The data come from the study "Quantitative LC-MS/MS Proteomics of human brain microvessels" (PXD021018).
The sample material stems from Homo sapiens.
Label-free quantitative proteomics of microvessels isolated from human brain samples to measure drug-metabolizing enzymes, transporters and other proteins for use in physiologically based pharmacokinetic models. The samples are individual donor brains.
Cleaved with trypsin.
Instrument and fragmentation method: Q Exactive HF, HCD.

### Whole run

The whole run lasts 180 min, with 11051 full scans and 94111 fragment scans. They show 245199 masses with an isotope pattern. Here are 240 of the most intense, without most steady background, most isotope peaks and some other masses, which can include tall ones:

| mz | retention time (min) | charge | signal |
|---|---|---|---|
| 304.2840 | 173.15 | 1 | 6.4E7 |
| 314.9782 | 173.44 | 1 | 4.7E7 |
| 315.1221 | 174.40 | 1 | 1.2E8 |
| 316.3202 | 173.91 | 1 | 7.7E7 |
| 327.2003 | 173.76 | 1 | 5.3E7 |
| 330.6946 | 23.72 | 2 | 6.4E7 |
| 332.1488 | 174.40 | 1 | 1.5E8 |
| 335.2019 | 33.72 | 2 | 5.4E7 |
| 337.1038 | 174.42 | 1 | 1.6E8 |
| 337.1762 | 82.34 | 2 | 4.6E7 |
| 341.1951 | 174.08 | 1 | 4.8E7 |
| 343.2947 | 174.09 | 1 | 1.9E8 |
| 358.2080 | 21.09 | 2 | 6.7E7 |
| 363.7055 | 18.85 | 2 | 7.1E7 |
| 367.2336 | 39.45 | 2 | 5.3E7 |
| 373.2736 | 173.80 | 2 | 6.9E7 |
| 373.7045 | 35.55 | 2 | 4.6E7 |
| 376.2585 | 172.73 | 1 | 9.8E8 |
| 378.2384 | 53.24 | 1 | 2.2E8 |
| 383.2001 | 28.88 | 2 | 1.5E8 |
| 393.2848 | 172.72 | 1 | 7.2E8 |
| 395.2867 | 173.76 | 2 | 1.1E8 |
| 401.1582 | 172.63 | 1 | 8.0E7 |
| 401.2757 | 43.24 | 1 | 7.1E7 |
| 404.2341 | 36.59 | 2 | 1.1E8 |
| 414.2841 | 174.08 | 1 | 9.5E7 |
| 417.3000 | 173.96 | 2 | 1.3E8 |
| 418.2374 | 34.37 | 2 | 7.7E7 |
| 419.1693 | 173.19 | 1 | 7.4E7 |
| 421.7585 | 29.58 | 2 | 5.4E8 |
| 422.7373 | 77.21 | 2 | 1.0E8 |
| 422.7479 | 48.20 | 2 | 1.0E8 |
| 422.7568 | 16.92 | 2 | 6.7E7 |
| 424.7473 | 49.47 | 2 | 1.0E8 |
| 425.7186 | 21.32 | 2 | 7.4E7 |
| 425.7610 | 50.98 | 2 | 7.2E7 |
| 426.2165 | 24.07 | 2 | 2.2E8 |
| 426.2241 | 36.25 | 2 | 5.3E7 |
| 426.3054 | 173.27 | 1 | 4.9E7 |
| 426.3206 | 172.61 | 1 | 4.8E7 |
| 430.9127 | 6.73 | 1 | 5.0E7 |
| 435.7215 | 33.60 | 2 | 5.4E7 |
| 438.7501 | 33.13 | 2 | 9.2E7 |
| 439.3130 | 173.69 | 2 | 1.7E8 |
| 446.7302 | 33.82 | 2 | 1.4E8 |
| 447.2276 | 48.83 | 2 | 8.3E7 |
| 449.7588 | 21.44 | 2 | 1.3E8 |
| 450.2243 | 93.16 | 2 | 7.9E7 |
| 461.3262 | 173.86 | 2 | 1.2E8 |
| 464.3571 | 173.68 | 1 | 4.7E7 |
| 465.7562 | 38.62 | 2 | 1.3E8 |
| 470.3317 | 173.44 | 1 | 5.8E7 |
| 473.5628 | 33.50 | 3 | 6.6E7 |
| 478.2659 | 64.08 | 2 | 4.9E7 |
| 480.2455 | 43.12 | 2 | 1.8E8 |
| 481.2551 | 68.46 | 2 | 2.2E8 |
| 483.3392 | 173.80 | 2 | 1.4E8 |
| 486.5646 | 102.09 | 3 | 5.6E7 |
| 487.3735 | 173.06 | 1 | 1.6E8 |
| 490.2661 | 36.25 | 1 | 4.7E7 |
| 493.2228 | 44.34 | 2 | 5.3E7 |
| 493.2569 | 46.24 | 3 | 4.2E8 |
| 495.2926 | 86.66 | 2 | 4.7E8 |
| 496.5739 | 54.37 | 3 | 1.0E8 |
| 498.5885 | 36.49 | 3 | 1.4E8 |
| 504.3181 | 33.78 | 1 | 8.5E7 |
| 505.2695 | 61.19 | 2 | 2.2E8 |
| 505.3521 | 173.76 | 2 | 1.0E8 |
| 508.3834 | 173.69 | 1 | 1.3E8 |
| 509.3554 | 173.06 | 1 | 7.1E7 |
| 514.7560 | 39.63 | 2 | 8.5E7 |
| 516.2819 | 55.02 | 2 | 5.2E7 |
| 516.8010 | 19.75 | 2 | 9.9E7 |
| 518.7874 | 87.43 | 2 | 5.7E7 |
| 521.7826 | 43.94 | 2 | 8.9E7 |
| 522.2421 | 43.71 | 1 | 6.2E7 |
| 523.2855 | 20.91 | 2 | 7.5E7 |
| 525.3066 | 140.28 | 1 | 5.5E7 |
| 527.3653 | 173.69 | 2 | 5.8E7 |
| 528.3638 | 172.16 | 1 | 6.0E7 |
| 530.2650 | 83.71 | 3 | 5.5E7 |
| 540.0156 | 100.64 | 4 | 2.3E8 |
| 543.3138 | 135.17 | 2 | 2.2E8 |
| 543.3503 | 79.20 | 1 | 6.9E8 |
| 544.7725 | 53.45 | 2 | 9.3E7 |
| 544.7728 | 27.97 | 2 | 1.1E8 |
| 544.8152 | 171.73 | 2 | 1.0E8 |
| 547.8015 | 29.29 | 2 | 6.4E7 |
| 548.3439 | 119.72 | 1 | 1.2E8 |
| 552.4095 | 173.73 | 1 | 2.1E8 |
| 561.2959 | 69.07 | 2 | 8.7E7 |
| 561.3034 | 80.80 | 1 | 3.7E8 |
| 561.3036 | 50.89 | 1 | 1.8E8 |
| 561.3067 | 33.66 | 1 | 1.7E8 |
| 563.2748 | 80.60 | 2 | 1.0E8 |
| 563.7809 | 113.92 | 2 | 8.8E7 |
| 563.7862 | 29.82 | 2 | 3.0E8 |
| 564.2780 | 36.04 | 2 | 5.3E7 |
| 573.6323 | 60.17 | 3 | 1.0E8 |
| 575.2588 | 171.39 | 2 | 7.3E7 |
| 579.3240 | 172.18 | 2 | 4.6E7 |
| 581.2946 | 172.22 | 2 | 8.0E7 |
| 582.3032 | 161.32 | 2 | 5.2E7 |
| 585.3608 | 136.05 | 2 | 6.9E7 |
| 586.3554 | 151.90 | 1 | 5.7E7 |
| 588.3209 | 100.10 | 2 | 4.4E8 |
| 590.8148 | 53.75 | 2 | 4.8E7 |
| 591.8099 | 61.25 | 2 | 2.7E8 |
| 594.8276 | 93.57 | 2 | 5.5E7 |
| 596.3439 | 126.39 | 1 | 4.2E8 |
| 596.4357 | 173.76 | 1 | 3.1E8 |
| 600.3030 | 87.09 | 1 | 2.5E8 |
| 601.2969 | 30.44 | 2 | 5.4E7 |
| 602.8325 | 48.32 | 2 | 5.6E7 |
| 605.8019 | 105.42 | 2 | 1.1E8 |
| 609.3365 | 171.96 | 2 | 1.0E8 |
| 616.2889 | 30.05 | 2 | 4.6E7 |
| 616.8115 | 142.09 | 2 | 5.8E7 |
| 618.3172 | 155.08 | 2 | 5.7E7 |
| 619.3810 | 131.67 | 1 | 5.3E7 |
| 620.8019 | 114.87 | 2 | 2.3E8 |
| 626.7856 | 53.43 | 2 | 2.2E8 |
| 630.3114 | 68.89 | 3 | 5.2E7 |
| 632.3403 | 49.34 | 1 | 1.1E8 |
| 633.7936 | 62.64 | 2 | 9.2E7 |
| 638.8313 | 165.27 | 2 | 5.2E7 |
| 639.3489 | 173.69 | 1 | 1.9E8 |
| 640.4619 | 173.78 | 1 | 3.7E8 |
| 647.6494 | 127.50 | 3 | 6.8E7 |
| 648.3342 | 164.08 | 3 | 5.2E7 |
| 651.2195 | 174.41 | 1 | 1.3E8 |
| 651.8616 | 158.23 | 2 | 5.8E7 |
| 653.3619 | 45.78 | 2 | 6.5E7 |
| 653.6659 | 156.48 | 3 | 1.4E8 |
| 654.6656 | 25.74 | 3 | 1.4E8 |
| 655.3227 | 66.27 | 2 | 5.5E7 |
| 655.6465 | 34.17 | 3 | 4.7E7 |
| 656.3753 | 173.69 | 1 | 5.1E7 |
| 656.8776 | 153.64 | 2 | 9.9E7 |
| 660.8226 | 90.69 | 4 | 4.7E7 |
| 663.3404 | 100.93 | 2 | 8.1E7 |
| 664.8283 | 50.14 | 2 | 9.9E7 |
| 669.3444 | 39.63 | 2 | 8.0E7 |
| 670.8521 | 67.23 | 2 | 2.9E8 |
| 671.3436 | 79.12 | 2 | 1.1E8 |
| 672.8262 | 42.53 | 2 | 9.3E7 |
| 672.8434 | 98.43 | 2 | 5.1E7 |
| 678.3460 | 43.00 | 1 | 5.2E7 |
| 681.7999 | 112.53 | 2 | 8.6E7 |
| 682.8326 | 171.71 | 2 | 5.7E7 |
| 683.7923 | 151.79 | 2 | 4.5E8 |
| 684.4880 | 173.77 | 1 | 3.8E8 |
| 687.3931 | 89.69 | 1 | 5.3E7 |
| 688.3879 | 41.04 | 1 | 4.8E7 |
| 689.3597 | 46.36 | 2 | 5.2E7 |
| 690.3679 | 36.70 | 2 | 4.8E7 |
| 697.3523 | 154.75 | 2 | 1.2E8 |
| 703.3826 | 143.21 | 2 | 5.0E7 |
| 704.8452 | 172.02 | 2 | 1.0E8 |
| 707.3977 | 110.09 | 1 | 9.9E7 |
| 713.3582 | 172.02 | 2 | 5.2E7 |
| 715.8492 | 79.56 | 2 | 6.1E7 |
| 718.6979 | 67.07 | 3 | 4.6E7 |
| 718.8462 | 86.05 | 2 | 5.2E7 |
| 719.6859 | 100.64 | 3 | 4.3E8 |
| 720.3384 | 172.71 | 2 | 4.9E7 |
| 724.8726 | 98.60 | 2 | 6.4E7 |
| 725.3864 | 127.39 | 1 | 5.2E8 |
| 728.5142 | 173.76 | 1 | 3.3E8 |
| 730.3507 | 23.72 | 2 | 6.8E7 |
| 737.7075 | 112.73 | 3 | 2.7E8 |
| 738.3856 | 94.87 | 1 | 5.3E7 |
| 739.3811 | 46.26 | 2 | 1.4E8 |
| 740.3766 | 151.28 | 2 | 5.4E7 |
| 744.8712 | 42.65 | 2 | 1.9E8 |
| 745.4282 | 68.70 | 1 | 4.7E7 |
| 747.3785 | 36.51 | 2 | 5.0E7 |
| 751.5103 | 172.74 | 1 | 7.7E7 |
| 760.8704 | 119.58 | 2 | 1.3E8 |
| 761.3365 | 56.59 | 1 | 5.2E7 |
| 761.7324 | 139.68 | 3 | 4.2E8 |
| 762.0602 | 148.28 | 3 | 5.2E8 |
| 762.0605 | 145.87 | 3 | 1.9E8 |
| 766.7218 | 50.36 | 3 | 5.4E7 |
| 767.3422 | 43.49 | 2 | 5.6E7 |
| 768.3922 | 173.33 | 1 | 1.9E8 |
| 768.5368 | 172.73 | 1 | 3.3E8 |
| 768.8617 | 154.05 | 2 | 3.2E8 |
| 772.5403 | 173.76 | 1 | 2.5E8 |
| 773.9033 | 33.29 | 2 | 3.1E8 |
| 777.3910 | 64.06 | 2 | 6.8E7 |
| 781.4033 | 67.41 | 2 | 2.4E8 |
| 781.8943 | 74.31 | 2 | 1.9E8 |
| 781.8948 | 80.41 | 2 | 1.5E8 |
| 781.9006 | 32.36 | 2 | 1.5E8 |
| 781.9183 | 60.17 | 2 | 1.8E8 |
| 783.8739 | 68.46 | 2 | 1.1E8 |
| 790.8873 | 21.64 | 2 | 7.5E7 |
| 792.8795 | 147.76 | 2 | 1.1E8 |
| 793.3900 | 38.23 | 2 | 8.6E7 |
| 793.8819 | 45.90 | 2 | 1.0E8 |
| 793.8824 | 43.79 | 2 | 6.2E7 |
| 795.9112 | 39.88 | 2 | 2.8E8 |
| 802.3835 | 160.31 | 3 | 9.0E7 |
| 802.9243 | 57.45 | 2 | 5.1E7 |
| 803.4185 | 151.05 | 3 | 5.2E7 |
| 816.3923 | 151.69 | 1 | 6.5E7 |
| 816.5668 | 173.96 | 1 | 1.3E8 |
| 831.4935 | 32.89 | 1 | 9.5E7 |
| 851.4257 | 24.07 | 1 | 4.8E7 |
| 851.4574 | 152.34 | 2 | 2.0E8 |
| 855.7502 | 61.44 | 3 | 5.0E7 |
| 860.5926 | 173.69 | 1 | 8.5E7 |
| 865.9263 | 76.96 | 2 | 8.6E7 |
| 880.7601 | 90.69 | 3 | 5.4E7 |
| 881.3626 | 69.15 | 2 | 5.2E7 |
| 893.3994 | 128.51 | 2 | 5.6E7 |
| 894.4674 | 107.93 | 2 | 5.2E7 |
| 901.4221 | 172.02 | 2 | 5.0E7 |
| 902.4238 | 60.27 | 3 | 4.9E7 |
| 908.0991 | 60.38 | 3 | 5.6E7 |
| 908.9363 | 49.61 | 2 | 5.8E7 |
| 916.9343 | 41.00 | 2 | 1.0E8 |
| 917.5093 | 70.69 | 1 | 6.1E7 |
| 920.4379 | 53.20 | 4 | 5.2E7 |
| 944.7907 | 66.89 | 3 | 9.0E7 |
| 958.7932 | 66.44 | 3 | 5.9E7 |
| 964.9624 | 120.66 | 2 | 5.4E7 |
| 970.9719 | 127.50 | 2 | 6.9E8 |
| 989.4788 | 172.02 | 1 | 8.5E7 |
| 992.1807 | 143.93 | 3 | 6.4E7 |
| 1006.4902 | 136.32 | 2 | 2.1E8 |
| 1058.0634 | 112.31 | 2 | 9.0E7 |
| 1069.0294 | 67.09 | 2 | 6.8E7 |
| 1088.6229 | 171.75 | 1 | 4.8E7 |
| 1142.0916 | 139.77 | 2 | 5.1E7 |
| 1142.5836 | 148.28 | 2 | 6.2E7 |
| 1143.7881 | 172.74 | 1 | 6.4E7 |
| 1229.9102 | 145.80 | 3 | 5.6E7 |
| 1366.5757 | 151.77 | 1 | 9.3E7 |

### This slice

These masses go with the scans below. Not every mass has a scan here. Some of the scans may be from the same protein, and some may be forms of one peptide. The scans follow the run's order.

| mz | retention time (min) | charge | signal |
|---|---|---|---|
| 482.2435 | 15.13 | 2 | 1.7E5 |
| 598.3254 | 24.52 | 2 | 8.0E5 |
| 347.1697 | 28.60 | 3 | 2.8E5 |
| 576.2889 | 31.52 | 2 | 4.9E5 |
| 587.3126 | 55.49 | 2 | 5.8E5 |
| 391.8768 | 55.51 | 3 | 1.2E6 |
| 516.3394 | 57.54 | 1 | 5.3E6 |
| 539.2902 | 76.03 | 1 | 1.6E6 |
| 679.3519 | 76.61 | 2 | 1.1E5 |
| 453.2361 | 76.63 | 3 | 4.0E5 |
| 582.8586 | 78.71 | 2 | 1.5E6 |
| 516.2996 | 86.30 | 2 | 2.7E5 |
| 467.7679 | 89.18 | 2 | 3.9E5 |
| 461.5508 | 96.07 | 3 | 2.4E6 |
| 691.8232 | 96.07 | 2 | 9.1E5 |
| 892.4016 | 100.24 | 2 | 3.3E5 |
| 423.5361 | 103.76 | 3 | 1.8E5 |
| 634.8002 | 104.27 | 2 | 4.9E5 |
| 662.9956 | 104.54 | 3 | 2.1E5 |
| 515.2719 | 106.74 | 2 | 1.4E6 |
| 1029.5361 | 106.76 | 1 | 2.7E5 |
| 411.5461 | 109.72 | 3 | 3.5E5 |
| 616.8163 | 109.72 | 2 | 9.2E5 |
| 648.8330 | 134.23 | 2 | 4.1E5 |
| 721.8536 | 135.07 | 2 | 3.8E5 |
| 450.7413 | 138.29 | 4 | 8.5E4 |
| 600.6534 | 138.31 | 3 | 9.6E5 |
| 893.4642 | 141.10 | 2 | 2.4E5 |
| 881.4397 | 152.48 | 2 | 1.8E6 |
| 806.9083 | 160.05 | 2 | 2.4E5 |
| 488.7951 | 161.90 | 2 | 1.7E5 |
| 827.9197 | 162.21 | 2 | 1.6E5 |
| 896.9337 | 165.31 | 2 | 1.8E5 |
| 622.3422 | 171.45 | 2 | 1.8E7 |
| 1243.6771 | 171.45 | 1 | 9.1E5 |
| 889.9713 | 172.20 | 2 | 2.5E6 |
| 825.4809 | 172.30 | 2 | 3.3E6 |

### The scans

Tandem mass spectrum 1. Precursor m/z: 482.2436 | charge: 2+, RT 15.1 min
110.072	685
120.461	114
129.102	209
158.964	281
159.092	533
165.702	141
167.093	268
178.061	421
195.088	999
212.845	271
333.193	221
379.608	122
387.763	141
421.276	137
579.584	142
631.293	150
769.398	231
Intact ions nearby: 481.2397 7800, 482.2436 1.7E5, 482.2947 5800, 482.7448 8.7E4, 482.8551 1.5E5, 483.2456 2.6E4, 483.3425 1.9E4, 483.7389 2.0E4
Assigned peaks:
y2: 333.19
y6: 769.40
b2: 195.09
b6: 631.29
y1-H2O: 129.10
a2: 167.09
imm H: 110.07
imm W: 159.09
Call: GHELGHWK
Certainty: 30%

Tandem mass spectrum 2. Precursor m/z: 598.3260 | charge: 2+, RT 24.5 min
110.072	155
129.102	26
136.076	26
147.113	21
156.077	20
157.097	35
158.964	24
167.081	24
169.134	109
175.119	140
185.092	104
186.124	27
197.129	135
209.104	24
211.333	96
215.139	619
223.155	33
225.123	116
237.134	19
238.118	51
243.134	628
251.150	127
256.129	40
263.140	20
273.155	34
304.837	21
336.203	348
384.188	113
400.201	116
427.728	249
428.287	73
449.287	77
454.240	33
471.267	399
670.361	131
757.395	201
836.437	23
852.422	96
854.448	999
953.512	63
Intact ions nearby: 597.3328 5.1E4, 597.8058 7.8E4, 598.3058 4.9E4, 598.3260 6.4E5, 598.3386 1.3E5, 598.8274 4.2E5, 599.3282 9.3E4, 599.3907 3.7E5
Assigned peaks:
y1: 175.12
y5: 471.27
y7: 670.36
y8: 757.40
y9: 854.45
y9 2+: 427.73
y10: 953.51
b2: 243.13
y5-NH3: 454.24
y9-H2O: 836.44
b2-H2O: 225.12
a2: 215.14
internal PS-CO: 157.10
internal PS-H2O: 167.08
internal VP-CO: 169.13
internal PS: 185.09
internal VP: 197.13
internal PSA-H2O: 238.12
internal PSA: 256.13
internal PSAQ: 384.19
Call: ELVPSAQPGAAR
Certainty: 99%

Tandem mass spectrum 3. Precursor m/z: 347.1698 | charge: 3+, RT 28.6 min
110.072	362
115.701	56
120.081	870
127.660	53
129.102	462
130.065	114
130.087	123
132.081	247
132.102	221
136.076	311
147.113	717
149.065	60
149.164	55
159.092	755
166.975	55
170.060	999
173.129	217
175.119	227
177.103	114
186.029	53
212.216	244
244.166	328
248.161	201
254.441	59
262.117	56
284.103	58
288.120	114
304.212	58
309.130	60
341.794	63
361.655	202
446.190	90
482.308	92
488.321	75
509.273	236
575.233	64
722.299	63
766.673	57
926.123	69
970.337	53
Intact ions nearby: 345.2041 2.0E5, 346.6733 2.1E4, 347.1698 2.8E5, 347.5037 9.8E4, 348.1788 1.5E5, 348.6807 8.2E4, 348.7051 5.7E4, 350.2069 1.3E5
Assigned peaks:
y1: 132.10
b3: 309.13
b4: 446.19
b5: 575.23
b5 2+: 288.12
b6: 722.30
b6 2+: 361.66
imm H: 110.07
imm F: 120.08
Call: GNHHEFVSL
Certainty: 75%

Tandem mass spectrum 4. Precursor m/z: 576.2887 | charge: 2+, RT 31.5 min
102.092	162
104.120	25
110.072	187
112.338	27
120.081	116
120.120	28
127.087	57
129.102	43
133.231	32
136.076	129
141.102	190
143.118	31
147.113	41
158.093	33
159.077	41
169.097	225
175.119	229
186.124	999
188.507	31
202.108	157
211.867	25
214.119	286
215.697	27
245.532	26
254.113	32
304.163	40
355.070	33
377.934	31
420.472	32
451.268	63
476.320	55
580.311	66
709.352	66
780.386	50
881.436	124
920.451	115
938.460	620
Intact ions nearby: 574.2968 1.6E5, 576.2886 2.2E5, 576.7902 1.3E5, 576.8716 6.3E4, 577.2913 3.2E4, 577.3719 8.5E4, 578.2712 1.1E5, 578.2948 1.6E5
Assigned peaks:
y1: 175.12
y3: 451.27
y4: 580.31
y5: 709.35
y6: 780.39
y7: 881.44
y8: 938.46
b2: 214.12
y1-NH3: 158.09
y8-H2O: 920.45
b3-NH3: 254.11
a2: 186.12
internal GT: 159.08
imm Y: 136.08
Call: NVGTAEELYR
Certainty: 99%

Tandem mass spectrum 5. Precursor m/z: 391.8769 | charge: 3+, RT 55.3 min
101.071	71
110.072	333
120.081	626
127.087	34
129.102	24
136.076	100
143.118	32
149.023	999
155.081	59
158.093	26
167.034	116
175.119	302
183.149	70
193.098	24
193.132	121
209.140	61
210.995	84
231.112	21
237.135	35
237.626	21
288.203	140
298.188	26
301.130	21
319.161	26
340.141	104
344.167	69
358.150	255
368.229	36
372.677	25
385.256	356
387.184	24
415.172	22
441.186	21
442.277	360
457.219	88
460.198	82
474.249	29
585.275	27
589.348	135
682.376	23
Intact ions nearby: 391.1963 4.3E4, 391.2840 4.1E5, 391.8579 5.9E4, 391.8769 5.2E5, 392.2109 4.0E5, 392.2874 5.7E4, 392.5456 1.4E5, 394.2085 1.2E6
Assigned peaks:
y1: 175.12
y2: 288.20
y3: 385.26
y3 2+: 193.13
y4: 442.28
y5: 589.35
b3: 358.15
b4: 457.22
b5: 585.28
y1-NH3: 158.09
y3-NH3: 368.23
b3-H2O: 340.14
a2: 193.10
internal GP-CO: 127.09
internal GP: 155.08
internal HV-CO: 209.14
internal HV: 237.14
internal YH: 301.13
imm Q: 101.07
imm H: 110.07
imm F: 120.08
imm Y: 136.08
Call: GYHVQFGPLR
Certainty: 99%

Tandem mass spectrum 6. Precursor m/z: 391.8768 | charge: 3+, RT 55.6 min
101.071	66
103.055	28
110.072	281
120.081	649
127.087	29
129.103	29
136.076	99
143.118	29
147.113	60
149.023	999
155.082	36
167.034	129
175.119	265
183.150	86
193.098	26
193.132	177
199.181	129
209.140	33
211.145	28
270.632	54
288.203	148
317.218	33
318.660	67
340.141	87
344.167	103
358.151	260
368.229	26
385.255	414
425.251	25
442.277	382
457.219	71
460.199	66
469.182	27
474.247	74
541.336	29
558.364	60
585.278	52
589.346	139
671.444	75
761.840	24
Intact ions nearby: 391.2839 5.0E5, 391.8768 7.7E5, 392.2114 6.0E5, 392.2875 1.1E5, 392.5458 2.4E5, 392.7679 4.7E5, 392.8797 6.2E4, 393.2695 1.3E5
Same precursor as scan 5 and at about the same time. The peaks in common include scan 5's b4, b5, y1, y2, y3, y3 2+, y4 and y5.
Assigned peaks:
y1: 175.12
y2: 288.20
y3: 385.26
y3 2+: 193.13
y4: 442.28
y5: 589.35
b3: 358.15
b4: 457.22
b5: 585.28
y3-NH3: 368.23
y4-NH3: 425.25
b3-H2O: 340.14
a2: 193.10
internal GP-CO: 127.09
internal GP: 155.08
internal PL-CO: 183.15
internal PL: 211.15
imm Q: 101.07
imm H: 110.07
imm F: 120.08
imm Y: 136.08
Call: GYHVQFGPLR
Certainty: 99%

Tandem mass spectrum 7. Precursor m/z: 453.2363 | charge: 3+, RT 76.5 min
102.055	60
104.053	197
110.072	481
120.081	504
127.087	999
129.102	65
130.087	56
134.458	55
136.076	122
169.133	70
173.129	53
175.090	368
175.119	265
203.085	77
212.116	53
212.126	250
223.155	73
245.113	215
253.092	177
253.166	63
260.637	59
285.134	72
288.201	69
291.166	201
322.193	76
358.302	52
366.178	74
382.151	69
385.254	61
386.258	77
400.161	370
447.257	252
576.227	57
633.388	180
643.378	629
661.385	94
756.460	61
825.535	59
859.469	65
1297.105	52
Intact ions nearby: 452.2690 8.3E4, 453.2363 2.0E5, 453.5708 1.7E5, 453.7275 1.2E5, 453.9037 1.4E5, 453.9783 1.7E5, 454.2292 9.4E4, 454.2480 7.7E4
Assigned peaks:
y3: 291.17
y5: 447.26
y7: 643.38
y7 2+: 322.19
y8: 756.46
b2: 203.09
y1-H2O: 129.10
y1-NH3: 130.09
a2: 175.09
internal DH: 253.09
internal DHI: 366.18
internal FDH: 400.16
imm M: 104.05
imm H: 110.07
imm F: 120.08
Call: AMFDHIPVGVGSK
Certainty: 90%

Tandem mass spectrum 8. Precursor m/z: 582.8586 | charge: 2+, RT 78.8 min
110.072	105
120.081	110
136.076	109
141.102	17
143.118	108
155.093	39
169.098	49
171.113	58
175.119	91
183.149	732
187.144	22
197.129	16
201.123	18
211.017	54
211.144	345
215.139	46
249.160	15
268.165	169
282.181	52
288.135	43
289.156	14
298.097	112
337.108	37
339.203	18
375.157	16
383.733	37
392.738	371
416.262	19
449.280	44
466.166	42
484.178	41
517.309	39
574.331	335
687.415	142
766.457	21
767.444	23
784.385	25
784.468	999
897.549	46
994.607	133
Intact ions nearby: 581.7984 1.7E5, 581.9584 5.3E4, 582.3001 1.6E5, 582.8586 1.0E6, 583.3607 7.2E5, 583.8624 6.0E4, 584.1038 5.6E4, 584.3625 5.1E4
Assigned peaks:
y1: 175.12
y4: 416.26
y5: 517.31
y6: 574.33
y7: 687.42
y8: 784.47
y8 2+: 392.74
y9: 897.55
y9 2+: 449.28
y10: 994.61
b2: 171.11
b3: 268.17
y8-H2O: 766.46
y8-NH3: 767.44
y8-H2O 2+: 383.73
a2: 143.12
internal AP-CO: 141.10
internal AP: 169.10
internal PL-CO: 183.15
internal PL: 211.14
internal APL: 282.18
Call: VAPLPLGTGALR
Certainty: 99%

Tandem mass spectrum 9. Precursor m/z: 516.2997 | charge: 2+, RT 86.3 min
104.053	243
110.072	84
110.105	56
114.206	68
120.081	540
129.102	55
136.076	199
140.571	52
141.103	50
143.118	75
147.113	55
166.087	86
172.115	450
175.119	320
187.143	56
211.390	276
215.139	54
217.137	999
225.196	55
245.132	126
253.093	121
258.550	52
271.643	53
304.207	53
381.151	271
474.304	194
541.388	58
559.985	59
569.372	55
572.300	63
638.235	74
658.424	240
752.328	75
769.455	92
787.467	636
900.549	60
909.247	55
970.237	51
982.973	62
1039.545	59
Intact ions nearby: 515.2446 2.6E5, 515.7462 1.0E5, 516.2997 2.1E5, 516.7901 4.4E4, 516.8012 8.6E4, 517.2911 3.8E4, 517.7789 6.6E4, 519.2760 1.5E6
Assigned peaks:
y1: 175.12
y4: 474.30
y6: 658.42
y7: 787.47
y8: 900.55
b2: 245.13
y5-H2O: 569.37
y7-H2O: 769.46
a2: 217.14
imm M: 104.05
Call: MIEAISLVR
Certainty: 99%

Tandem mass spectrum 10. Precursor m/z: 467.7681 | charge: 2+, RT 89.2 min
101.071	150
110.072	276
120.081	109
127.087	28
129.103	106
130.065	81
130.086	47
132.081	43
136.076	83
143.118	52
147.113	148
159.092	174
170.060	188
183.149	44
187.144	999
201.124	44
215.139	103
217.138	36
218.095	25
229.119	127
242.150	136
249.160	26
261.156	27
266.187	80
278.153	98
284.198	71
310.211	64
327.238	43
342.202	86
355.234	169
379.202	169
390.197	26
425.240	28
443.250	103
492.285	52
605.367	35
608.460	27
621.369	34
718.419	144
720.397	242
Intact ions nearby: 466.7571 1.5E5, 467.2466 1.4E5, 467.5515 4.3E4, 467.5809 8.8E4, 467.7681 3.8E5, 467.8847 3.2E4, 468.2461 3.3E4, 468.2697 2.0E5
Assigned peaks:
y1: 147.11
y2: 278.15
y3: 379.20
y4: 492.29
y5: 605.37
y6: 720.40
b2: 215.14
b4: 443.25
y1-H2O: 129.10
y1-NH3: 130.09
b4-H2O: 425.24
a2: 187.14
internal LD-CO: 201.12
internal LD: 229.12
internal LDL: 342.20
Call: TLDLLTMK
Certainty: 99%

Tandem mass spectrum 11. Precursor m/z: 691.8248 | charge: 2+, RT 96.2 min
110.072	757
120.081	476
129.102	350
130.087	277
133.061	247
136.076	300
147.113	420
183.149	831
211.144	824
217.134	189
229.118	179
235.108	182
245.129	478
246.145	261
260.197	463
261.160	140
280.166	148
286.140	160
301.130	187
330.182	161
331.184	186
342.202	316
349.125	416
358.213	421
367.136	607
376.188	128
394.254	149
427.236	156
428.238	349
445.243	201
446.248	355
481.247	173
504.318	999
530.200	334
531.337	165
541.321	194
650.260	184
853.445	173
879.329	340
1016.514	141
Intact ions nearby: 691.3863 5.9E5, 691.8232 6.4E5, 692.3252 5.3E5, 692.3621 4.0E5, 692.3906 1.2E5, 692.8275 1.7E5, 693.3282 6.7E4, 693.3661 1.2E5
Assigned peaks:
y1: 147.11
y2: 260.20
y4: 504.32
y7: 853.45
y8: 1016.51
b3: 367.14
b4: 530.20
b7: 879.33
y1-H2O: 129.10
y1-NH3: 130.09
b3-H2O: 349.13
internal PF-CO: 217.13
internal FS: 235.11
internal PF: 245.13
internal FL: 261.16
internal HY: 301.13
internal PFL: 358.21
imm H: 110.07
imm F: 120.08
imm Y: 136.08
Call: NDHYFSDPFLK
Certainty: 99%

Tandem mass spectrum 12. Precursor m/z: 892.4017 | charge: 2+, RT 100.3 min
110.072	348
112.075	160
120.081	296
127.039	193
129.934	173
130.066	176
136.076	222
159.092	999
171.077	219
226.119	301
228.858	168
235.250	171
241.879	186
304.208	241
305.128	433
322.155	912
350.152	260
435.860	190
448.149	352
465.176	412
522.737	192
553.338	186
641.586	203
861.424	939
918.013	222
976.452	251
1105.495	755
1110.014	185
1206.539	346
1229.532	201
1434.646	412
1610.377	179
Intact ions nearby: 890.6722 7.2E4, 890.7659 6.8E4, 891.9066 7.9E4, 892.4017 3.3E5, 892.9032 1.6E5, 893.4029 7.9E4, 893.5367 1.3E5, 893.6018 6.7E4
Assigned peaks:
y8: 861.42
y9: 976.45
y10: 1105.50
y11: 1206.54
y13: 1434.65
b2: 350.15
b3: 465.18
a2: 322.16
internal PQ: 226.12
imm Y: 136.08
imm W: 159.09
Call: WYDLTEDGTRPQAMT
Certainty: 90%

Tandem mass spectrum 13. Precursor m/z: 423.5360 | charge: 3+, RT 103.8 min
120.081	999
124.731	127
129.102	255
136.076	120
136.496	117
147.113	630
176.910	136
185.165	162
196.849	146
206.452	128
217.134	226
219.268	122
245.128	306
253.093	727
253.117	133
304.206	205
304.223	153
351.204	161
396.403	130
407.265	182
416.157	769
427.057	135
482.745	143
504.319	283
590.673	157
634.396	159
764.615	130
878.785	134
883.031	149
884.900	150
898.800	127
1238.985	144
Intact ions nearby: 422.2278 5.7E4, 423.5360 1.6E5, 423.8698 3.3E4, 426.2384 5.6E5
Compared with scan 11, this peptide measures about 114.05 Da lighter. Shared peaks include that scan's y1 and y4. Moved by the same mass: scan 11's b3 to 253.09 (b2 here), b4 to 416.16 (b3 here).
Assigned peaks:
y1: 147.11
y3: 407.27
y4: 504.32
b2: 253.09
b3: 416.16
y1-H2O: 129.10
internal PF-CO: 217.13
internal PF: 245.13
imm F: 120.08
imm Y: 136.08
Call: DHYFSDPFLK
Certainty: 99%

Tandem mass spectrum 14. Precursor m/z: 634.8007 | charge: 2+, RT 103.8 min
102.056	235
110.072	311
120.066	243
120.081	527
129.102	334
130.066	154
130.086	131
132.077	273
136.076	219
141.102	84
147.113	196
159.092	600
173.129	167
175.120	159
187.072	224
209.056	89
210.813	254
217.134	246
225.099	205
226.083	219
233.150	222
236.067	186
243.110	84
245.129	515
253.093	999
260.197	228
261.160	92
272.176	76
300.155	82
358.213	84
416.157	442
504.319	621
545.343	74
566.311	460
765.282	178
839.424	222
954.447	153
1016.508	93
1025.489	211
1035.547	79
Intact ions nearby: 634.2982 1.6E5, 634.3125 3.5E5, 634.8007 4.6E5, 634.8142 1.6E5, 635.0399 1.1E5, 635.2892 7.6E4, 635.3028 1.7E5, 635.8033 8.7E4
The same neutral mass as scan 13, at another charge and at about the same time. The peaks in common include that scan's b2, b3, y1 and y4.
Assigned peaks:
y1: 147.11
y2: 260.20
y4: 504.32
y8: 1016.51
b2: 253.09
b3: 416.16
b6: 765.28
y1-H2O: 129.10
y1-NH3: 130.09
a2: 225.10
internal PF-CO: 217.13
internal PF: 245.13
internal FL: 261.16
internal PFL: 358.21
imm H: 110.07
imm F: 120.08
imm Y: 136.08
Call: DHYFSDPFLK
Certainty: 99%

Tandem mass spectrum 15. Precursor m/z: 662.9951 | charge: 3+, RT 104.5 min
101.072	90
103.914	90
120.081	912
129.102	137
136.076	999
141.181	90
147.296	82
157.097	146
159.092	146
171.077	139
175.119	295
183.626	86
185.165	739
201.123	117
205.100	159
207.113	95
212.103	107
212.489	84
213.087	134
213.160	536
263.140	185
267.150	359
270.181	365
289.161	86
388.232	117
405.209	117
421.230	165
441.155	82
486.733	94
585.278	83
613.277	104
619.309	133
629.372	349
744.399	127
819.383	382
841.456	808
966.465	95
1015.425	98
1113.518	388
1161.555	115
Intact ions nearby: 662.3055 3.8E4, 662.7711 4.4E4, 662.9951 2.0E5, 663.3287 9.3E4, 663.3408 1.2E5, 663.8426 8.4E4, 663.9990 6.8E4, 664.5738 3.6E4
Assigned peaks:
y1: 175.12
y2: 289.16
y3: 388.23
y5: 629.37
y6: 744.40
y7: 841.46
y7 2+: 421.23
b6: 613.28
b10-H2O: 1015.43
a2: 205.10
a6: 585.28
imm Q: 101.07
imm F: 120.08
Call: TMSGHVGFESLPDQLVNR
Certainty: 90%

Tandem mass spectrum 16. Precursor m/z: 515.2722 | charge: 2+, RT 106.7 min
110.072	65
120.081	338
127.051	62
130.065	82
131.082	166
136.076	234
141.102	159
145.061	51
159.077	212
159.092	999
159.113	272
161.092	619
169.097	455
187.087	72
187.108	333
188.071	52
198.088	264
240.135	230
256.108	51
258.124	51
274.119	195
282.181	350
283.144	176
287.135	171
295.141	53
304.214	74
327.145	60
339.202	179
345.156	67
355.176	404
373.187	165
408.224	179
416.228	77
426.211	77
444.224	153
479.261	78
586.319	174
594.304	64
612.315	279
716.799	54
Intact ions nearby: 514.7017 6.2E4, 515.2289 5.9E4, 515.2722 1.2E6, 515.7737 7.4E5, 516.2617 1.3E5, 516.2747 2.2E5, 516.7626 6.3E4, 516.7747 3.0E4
Assigned peaks:
y2: 161.09
y7: 586.32
b2: 187.11
b3: 373.19
b4: 444.22
b6: 612.32
y4-H2O: 287.14
b2-H2O: 169.10
b3-H2O: 355.18
b4-H2O: 426.21
b6-H2O: 594.30
a2: 159.11
a4: 416.23
internal GS-H2O: 127.05
internal SA-CO: 131.08
internal GS: 145.06
internal SA: 159.08
internal APA: 240.14
internal SW-H2O: 256.11
internal WA: 258.12
internal SW: 274.12
internal PAL: 282.18
internal SWA-H2O: 327.15
internal PALG: 339.20
internal SWA: 345.16
imm W: 159.09
Call: VSWAPALGSAA
Certainty: 99%

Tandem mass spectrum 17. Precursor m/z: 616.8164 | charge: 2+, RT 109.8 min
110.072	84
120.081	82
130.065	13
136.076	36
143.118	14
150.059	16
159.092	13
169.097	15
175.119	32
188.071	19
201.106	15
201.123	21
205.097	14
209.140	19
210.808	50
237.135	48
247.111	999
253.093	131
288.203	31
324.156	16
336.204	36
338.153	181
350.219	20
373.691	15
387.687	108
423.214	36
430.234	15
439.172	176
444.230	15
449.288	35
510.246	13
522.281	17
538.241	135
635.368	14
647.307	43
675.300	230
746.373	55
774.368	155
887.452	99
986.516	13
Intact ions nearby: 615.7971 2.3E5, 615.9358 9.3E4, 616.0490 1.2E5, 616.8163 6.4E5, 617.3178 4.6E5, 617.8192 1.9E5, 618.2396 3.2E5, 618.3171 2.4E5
Assigned peaks:
y1: 150.06
y2: 247.11
b2: 253.09
b3: 439.17
b4: 538.24
b5: 675.30
b5 2+: 338.15
b6: 774.37
b6 2+: 387.69
b7: 887.45
b7 2+: 444.23
b8: 986.52
a4: 510.25
a5: 647.31
a6: 746.37
internal VH-CO: 209.14
internal VH: 237.14
internal VHV: 336.20
internal HVL: 350.22
internal HWV: 423.21
internal VHVL: 449.29
internal WVHV: 522.28
imm H: 110.07
imm W: 159.09
Call: DHWVHVLVPM
Certainty: 99%

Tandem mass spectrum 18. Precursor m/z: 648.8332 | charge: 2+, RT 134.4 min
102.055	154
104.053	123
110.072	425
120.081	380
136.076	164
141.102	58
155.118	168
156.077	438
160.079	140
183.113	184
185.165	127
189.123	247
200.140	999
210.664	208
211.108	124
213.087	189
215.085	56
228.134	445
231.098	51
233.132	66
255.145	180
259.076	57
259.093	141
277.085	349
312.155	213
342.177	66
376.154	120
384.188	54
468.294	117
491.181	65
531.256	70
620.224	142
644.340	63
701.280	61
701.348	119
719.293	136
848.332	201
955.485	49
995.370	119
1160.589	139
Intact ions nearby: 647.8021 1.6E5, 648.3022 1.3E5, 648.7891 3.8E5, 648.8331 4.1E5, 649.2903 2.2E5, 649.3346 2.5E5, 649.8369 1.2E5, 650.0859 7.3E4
Assigned peaks:
y1: 156.08
y2: 255.15
y3: 384.19
y4: 531.26
y5: 644.34
y8: 955.49
b2: 228.13
b3: 342.18
b2-NH3: 211.11
a2: 200.14
internal PD: 213.09
internal PDV: 312.16
internal PDVLFE: 701.35
imm E: 102.06
imm H: 110.07
imm F: 120.08
Call: NINPDVLFEVH
Certainty: 99%

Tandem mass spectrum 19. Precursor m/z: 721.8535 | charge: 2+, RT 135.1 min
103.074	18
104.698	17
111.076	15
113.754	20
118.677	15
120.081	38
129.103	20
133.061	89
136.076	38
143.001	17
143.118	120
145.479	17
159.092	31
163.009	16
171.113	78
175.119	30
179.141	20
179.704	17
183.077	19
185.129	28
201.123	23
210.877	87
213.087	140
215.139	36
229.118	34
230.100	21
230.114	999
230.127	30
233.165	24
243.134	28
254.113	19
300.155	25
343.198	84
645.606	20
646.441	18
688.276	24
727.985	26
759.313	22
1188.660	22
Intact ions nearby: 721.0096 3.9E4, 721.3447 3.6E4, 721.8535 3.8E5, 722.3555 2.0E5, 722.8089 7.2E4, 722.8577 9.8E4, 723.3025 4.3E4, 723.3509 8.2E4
Assigned peaks:
y1: 133.06
y2: 230.11
y3: 343.20
b2: 171.11
b3: 300.16
b8: 759.31
y2-NH3: 213.09
a2: 143.12
internal DI-CO: 201.12
internal IE-CO: 215.14
internal DI: 229.12
internal IE: 243.13
Call: GIEAGSEDIDILPN
Certainty: 85%

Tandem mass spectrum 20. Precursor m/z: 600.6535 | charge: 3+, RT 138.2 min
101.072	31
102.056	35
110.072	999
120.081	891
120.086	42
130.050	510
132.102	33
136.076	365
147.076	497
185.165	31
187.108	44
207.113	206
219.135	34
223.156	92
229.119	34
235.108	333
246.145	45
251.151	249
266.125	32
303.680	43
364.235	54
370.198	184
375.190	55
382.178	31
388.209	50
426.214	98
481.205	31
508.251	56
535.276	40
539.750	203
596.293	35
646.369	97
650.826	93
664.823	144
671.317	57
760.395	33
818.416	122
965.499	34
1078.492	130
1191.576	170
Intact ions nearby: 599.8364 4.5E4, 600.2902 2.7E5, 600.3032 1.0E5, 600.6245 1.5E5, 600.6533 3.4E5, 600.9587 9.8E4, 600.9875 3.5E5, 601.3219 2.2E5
Assigned peaks:
y1: 147.08
y2: 246.15
b2: 251.15
b3: 388.21
b4: 535.28
b6 2+: 375.19
b9: 1078.49
b9 2+: 539.75
b10: 1191.58
b10 2+: 596.29
b11 2+: 664.82
y1-NH3: 130.05
y2-NH3: 229.12
b3-H2O: 370.20
a2: 223.16
internal LHI: 364.24
internal DDLH: 481.21
imm Q: 101.07
imm H: 110.07
imm F: 120.08
Call: HLHFVDVDDLHIIVQ
Certainty: 99%

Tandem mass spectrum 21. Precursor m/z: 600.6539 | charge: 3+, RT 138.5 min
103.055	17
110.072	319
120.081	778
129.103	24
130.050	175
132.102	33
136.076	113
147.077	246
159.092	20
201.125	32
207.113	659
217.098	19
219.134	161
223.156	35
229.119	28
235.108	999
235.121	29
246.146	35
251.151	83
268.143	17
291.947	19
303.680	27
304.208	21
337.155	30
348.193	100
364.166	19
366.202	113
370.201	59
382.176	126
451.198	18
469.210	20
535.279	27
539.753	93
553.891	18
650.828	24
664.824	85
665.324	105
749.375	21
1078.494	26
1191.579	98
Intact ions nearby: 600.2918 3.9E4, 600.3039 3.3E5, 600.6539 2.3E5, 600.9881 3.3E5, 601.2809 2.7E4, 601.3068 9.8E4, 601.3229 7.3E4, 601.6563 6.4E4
The same precursor as scan 20 and at about the same time. The peaks in common include that scan's b2, b4, b9, b9 2+, b10, b11 2+, y1 and y2.
Assigned peaks:
y1: 147.08
y2: 246.15
b2: 251.15
b4: 535.28
b4 2+: 268.14
b6: 749.38
b9: 1078.49
b9 2+: 539.75
b10: 1191.58
b11 2+: 664.82
y1-NH3: 130.05
y2-NH3: 229.12
b3-H2O: 370.20
a2: 223.16
imm H: 110.07
imm F: 120.08
b11 2+ iso1: 665.32
Call: HLHFVDVDDLHIIVQ
Certainty: 99%

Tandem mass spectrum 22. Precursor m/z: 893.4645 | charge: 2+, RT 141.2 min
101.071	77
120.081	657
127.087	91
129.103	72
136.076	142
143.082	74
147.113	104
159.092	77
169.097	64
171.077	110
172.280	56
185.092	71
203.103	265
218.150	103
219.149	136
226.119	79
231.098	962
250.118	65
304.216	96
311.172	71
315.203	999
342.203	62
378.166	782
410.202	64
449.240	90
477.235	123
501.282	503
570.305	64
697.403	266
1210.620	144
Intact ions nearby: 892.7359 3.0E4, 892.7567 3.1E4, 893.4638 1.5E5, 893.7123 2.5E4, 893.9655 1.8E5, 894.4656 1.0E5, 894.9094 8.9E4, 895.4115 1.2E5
Assigned peaks:
y1: 147.11
y2: 218.15
y3: 315.20
y4: 501.28
y6: 697.40
y11: 1210.62
b2: 231.10
b3: 378.17
b4: 477.24
y1-H2O: 129.10
a2: 203.10
a4: 449.24
internal PA: 169.10
internal NPV: 311.17
imm F: 120.08
imm W: 159.09
Call: TEFVVDNGLNPVWPAK
Certainty: 99%

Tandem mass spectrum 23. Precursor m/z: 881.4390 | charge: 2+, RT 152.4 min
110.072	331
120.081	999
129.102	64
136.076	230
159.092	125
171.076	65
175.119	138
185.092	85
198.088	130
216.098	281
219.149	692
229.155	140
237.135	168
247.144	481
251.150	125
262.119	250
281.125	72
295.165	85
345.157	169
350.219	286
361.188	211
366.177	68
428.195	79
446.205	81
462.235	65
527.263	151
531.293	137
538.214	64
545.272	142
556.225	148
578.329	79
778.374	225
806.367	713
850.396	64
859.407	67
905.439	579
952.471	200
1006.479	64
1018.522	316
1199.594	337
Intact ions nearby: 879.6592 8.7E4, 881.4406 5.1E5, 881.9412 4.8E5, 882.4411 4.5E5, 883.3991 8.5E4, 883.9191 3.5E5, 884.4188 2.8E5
Assigned peaks:
y2: 295.17
y4: 531.29
y10: 1199.59
b2: 247.14
b3: 361.19
b4: 462.24
b5-H2O: 545.27
a2: 219.15
internal NT-H2O: 198.09
internal NT: 216.10
internal HV: 237.14
internal LH: 251.15
internal FN: 262.12
internal LHV: 350.22
internal DLH: 366.18
internal PDDLD: 556.23
imm H: 110.07
imm F: 120.08
imm Y: 136.08
Call: VFNTTPDDLDLHVIY
Certainty: 90%

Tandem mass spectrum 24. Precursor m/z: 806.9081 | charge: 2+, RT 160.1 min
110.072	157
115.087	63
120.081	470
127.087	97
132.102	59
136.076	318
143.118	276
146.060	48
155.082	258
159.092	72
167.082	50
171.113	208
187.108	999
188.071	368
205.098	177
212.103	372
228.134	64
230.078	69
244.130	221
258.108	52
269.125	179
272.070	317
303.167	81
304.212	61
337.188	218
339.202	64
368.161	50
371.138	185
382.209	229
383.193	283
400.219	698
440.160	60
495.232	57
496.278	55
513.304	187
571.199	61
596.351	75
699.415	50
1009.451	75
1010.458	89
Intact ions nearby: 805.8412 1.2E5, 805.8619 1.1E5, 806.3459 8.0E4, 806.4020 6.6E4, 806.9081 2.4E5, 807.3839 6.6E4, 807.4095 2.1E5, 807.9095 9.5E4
Against scan 19, the neutral mass is about 170.11 Da heavier. The peaks in common include that scan's b2. Shifted by that mass: that scan's y1 to 303.17 (y3 here), y2 to 400.22 (y4 here), y3 to 513.30 (y5 here).
Assigned peaks:
y1: 132.10
y3: 303.17
y4: 400.22
y5: 513.30
b2: 171.11
y4-H2O: 382.21
y4-NH3: 383.19
y5-NH3: 496.28
a2: 143.12
internal EAG: 258.11
internal PNG: 269.13
Call: GIEAGSEDIDILPNGL
Certainty: 90%

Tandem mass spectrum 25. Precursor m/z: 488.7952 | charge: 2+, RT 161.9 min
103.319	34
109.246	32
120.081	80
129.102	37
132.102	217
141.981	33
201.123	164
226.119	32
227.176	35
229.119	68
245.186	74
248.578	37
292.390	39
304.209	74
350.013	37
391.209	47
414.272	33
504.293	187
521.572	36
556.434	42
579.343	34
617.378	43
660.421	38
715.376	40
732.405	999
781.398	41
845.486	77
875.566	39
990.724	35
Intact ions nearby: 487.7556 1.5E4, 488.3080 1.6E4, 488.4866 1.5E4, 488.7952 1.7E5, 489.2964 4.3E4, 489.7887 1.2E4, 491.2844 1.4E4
Assigned peaks:
y1: 132.10
y2: 245.19
b3: 391.21
b4: 504.29
b5: 617.38
b6: 732.41
b7: 845.49
y2-H2O: 227.18
b6-NH3: 715.38
internal LD-CO: 201.12
internal LD: 229.12
imm F: 120.08
Call: RSFLLDLL
Certainty: 50%
Close rivals: RSFLLDIL (50%)

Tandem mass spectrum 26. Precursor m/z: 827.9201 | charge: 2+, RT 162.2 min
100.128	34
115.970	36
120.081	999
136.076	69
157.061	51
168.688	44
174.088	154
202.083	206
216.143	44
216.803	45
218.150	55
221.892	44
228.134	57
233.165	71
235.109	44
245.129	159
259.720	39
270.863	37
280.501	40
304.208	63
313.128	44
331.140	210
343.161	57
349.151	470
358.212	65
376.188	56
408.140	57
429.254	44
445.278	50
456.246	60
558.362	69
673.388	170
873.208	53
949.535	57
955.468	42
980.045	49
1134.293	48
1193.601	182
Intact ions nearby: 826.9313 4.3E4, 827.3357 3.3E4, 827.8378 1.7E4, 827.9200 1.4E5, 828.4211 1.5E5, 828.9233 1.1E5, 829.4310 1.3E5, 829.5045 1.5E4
Assigned peaks:
y2: 218.15
y4: 445.28
y5: 558.36
y6: 673.39
y8: 949.54
y10: 1193.60
b2: 202.08
b3: 349.15
b3-H2O: 331.14
a2: 174.09
internal LN: 228.13
internal SF: 235.11
internal DLN: 343.16
internal FLD: 376.19
internal DEY: 408.14
internal LDLN: 456.25
imm F: 120.08
imm Y: 136.08
Call: NSFLDEYLDLNIAK
Certainty: 99%

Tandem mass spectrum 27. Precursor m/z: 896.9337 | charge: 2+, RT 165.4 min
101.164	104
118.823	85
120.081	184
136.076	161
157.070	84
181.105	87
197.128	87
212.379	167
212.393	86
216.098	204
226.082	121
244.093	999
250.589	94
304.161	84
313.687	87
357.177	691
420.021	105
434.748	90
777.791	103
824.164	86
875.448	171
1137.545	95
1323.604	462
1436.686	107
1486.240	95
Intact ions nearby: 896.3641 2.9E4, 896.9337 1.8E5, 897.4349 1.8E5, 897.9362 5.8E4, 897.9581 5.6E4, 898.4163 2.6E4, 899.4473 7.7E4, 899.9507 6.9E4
Assigned peaks:
y2: 304.16
y7: 875.45
y9: 1137.55
y11: 1323.60
y12: 1436.69
b2: 244.09
b3: 357.18
b2-H2O: 226.08
a2: 216.10
imm F: 120.08
Call: NEIIADFDEIISEER
Certainty: 90%

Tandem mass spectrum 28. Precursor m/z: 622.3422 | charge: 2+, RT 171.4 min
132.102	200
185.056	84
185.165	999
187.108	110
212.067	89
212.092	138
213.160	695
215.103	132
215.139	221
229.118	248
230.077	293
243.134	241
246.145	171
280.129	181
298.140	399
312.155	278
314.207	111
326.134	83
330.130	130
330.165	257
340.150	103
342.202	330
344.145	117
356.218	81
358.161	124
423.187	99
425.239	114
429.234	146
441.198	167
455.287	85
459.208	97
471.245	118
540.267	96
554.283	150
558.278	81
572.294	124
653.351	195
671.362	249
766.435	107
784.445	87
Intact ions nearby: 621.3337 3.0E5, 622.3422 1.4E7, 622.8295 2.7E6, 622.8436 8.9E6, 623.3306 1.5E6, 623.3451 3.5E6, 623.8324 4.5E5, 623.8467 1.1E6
Assigned peaks:
y1: 132.10
y2: 246.15
b2: 213.16
b3: 342.20
b4: 455.29
b6: 671.36
b7: 784.45
y2-NH3: 229.12
y3-NH3: 344.15
b6-H2O: 653.35
b7-H2O: 766.44
a2: 185.17
a3: 314.21
internal VD-CO: 187.11
internal VD: 215.10
internal TL: 215.14
internal DN: 230.08
internal LE: 243.13
internal LDT-H2O: 312.16
internal LDT: 330.17
internal ELD-H2O: 340.15
internal LEL: 356.22
internal ELD: 358.16
internal DTLV: 429.23
internal ELDT: 459.21
internal LELD: 471.25
Call: VLELDTLVDNL
Certainty: 99%

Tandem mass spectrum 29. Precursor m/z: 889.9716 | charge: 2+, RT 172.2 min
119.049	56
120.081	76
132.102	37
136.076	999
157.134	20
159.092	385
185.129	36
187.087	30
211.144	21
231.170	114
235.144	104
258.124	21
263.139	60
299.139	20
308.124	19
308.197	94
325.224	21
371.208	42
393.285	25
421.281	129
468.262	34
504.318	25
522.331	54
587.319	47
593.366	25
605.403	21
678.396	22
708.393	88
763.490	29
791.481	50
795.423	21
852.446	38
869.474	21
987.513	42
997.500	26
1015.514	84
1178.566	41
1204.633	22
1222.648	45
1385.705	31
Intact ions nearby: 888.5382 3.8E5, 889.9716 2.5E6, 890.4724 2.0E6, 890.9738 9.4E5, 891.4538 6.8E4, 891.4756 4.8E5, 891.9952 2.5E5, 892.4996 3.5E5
Assigned peaks:
y1: 132.10
y2: 231.17
b2: 185.13
b3: 371.21
b4: 468.26
b6: 678.40
b7: 791.48
b12: 1222.65
b13: 1385.71
b12-H2O: 1204.63
a2: 157.13
a7: 763.49
internal PL: 211.14
internal YV-CO: 235.14
internal AW: 258.12
internal YV: 263.14
internal SGY: 308.12
internal PPL: 308.20
internal PPLL: 421.28
internal PPLLT: 522.33
internal PPLLTA: 593.37
imm Y: 136.08
imm W: 159.09
Call: LAWPPLLTADSGYYVL
Certainty: 99%

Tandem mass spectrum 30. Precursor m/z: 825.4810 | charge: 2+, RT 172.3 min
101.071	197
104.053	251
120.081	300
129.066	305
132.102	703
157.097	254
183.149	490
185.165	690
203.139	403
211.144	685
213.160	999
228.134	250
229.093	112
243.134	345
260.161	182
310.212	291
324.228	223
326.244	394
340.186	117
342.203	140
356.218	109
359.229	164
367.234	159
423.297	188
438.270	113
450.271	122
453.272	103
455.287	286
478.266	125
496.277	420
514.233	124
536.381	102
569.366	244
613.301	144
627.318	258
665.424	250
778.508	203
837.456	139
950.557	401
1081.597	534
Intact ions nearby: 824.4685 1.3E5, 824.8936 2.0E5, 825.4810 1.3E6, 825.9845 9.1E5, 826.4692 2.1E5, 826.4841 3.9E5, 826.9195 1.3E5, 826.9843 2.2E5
Assigned peaks:
y1: 132.10
y2: 203.14
y3: 260.16
y4: 359.23
y6: 569.37
b2: 213.16
b3: 326.24
b4: 455.29
b6: 665.42
b7: 778.51
b9: 950.56
b10: 1081.60
a2: 185.17
internal GA-CO: 101.07
internal GA: 129.07
internal VG: 157.10
internal PL-CO: 183.15
internal PL: 211.14
internal VGA: 228.13
internal LE: 243.13
internal PLV: 310.21
internal PLI: 324.23
internal LEP: 340.19
internal ILE: 356.22
internal PLVG: 367.23
internal PLVGA: 438.27
internal ILEP: 453.27
internal PLIGD: 496.28
internal PLIGDM: 627.32
imm M: 104.05
Call: VILEPLIGDMPLVGAL
Certainty: 99%

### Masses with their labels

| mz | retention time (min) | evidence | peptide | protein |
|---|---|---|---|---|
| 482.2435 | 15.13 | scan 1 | GHELGHWK (only a guess) | ZMPSTE24, if the peptide is right |
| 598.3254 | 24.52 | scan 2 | ELVPSAQPGAAR | VWA1 |
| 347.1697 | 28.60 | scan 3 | GNHHEFVSL (uncertain) | VPS26B, if the peptide is right |
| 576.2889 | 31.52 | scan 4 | NVGTAEELYR | CORO1B |
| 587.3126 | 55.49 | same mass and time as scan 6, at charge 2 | GYHVQFGPLR | VWA1 |
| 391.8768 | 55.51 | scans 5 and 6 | GYHVQFGPLR | VWA1 |
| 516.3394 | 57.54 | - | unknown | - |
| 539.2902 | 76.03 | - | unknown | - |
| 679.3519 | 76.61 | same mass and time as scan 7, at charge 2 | AMFDHIPVGVGSK | RTCB |
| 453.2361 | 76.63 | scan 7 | AMFDHIPVGVGSK | RTCB |
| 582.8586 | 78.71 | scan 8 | VAPLPLGTGALR | VWA1 |
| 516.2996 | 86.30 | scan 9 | MIEAISLVR | ADCY6 (or a close relative) |
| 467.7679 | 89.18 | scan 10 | TLDLLTMK | SEPTIN10 |
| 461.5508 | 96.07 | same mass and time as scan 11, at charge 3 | NDHYFSDPFLK | PON2 |
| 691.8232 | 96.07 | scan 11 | NDHYFSDPFLK | PON2 |
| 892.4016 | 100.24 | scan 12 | WYDLTEDGTRPQAMT | ESYT2 |
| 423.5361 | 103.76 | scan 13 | DHYFSDPFLK | PON2 |
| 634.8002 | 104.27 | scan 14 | DHYFSDPFLK | PON2 |
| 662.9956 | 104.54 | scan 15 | TMSGHVGFESLPDQLVNR | SEPTIN10 |
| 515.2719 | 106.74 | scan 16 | VSWAPALGSAA | VWA1 |
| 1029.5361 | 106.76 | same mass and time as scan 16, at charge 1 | VSWAPALGSAA | VWA1 |
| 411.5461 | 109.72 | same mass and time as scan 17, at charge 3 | DHWVHVLVPM | NDUFB1 |
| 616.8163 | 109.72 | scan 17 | DHWVHVLVPM | NDUFB1 |
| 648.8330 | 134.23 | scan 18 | NINPDVLFEVH | UBA5 |
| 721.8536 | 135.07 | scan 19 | GIEAGSEDIDILPN | PON2 |
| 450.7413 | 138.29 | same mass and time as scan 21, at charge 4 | HLHFVDVDDLHIIVQ | VWA1 |
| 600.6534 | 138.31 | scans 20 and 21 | HLHFVDVDDLHIIVQ | VWA1 |
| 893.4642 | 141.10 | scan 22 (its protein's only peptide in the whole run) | TEFVVDNGLNPVWPAK | PLCG1 (rests on one peptide) |
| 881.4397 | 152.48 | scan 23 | VFNTTPDDLDLHVIY | RTCB |
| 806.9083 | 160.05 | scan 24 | GIEAGSEDIDILPNGL | PON2 |
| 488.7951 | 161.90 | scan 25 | RSFLLDLL (I or L uncertain) | DDX3X (or a close relative) |
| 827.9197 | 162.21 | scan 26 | NSFLDEYLDLNIAK | MGST2 |
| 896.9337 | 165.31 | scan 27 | NEIIADFDEIISEER | ADCY6 |
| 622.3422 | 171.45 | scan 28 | VLELDTLVDNL | PON2 |
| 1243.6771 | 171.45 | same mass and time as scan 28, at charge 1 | VLELDTLVDNL | PON2 |
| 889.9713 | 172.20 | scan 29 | LAWPPLLTADSGYYVL | VWA1 |
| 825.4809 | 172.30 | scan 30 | VILEPLIGDMPLVGAL | ESYT2 |

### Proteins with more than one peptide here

- Scans 2, 5, 6, 8, 16, 20, 21 and 29: 6 peptides of von Willebrand factor A domain-containing protein 1 (VWA1, Q6PCB0). These scans cover residues 61-72, 189-203, 230-257, 350-360 and 363-372 of its 445 residues.
- Scans 7 and 23: 2 peptides of RNA-splicing ligase RtcB homolog (RTCB, Q9Y3I0). These scans cover residues 146-158 and 335-349 of its 505 residues.
- Scans 9 and 27: 2 peptides of Adenylate cyclase type 6 (ADCY6, O43306). These scans cover residues 454-462 and 1009-1023 of its 1168 residues. 1 of the peptides could also come from a close relative.
- Scans 10 and 15: 2 peptides of Septin-10 (SEPTIN10, Q9P0V9). These scans cover residues 42-59 and 188-195 of its 454 residues.
- Scans 11, 13, 14, 19, 24 and 28: 5 peptides of Serum paraoxonase/arylesterase 2 (PON2, Q15165). These scans cover residues 47-62, 181-191 and 260-270 of its 354 residues.
- Scans 12 and 30: 2 peptides of Extended synaptotagmin-2 (ESYT2, A0FGR8). These scans cover residues 302-317 and 907-921 of its 921 residues.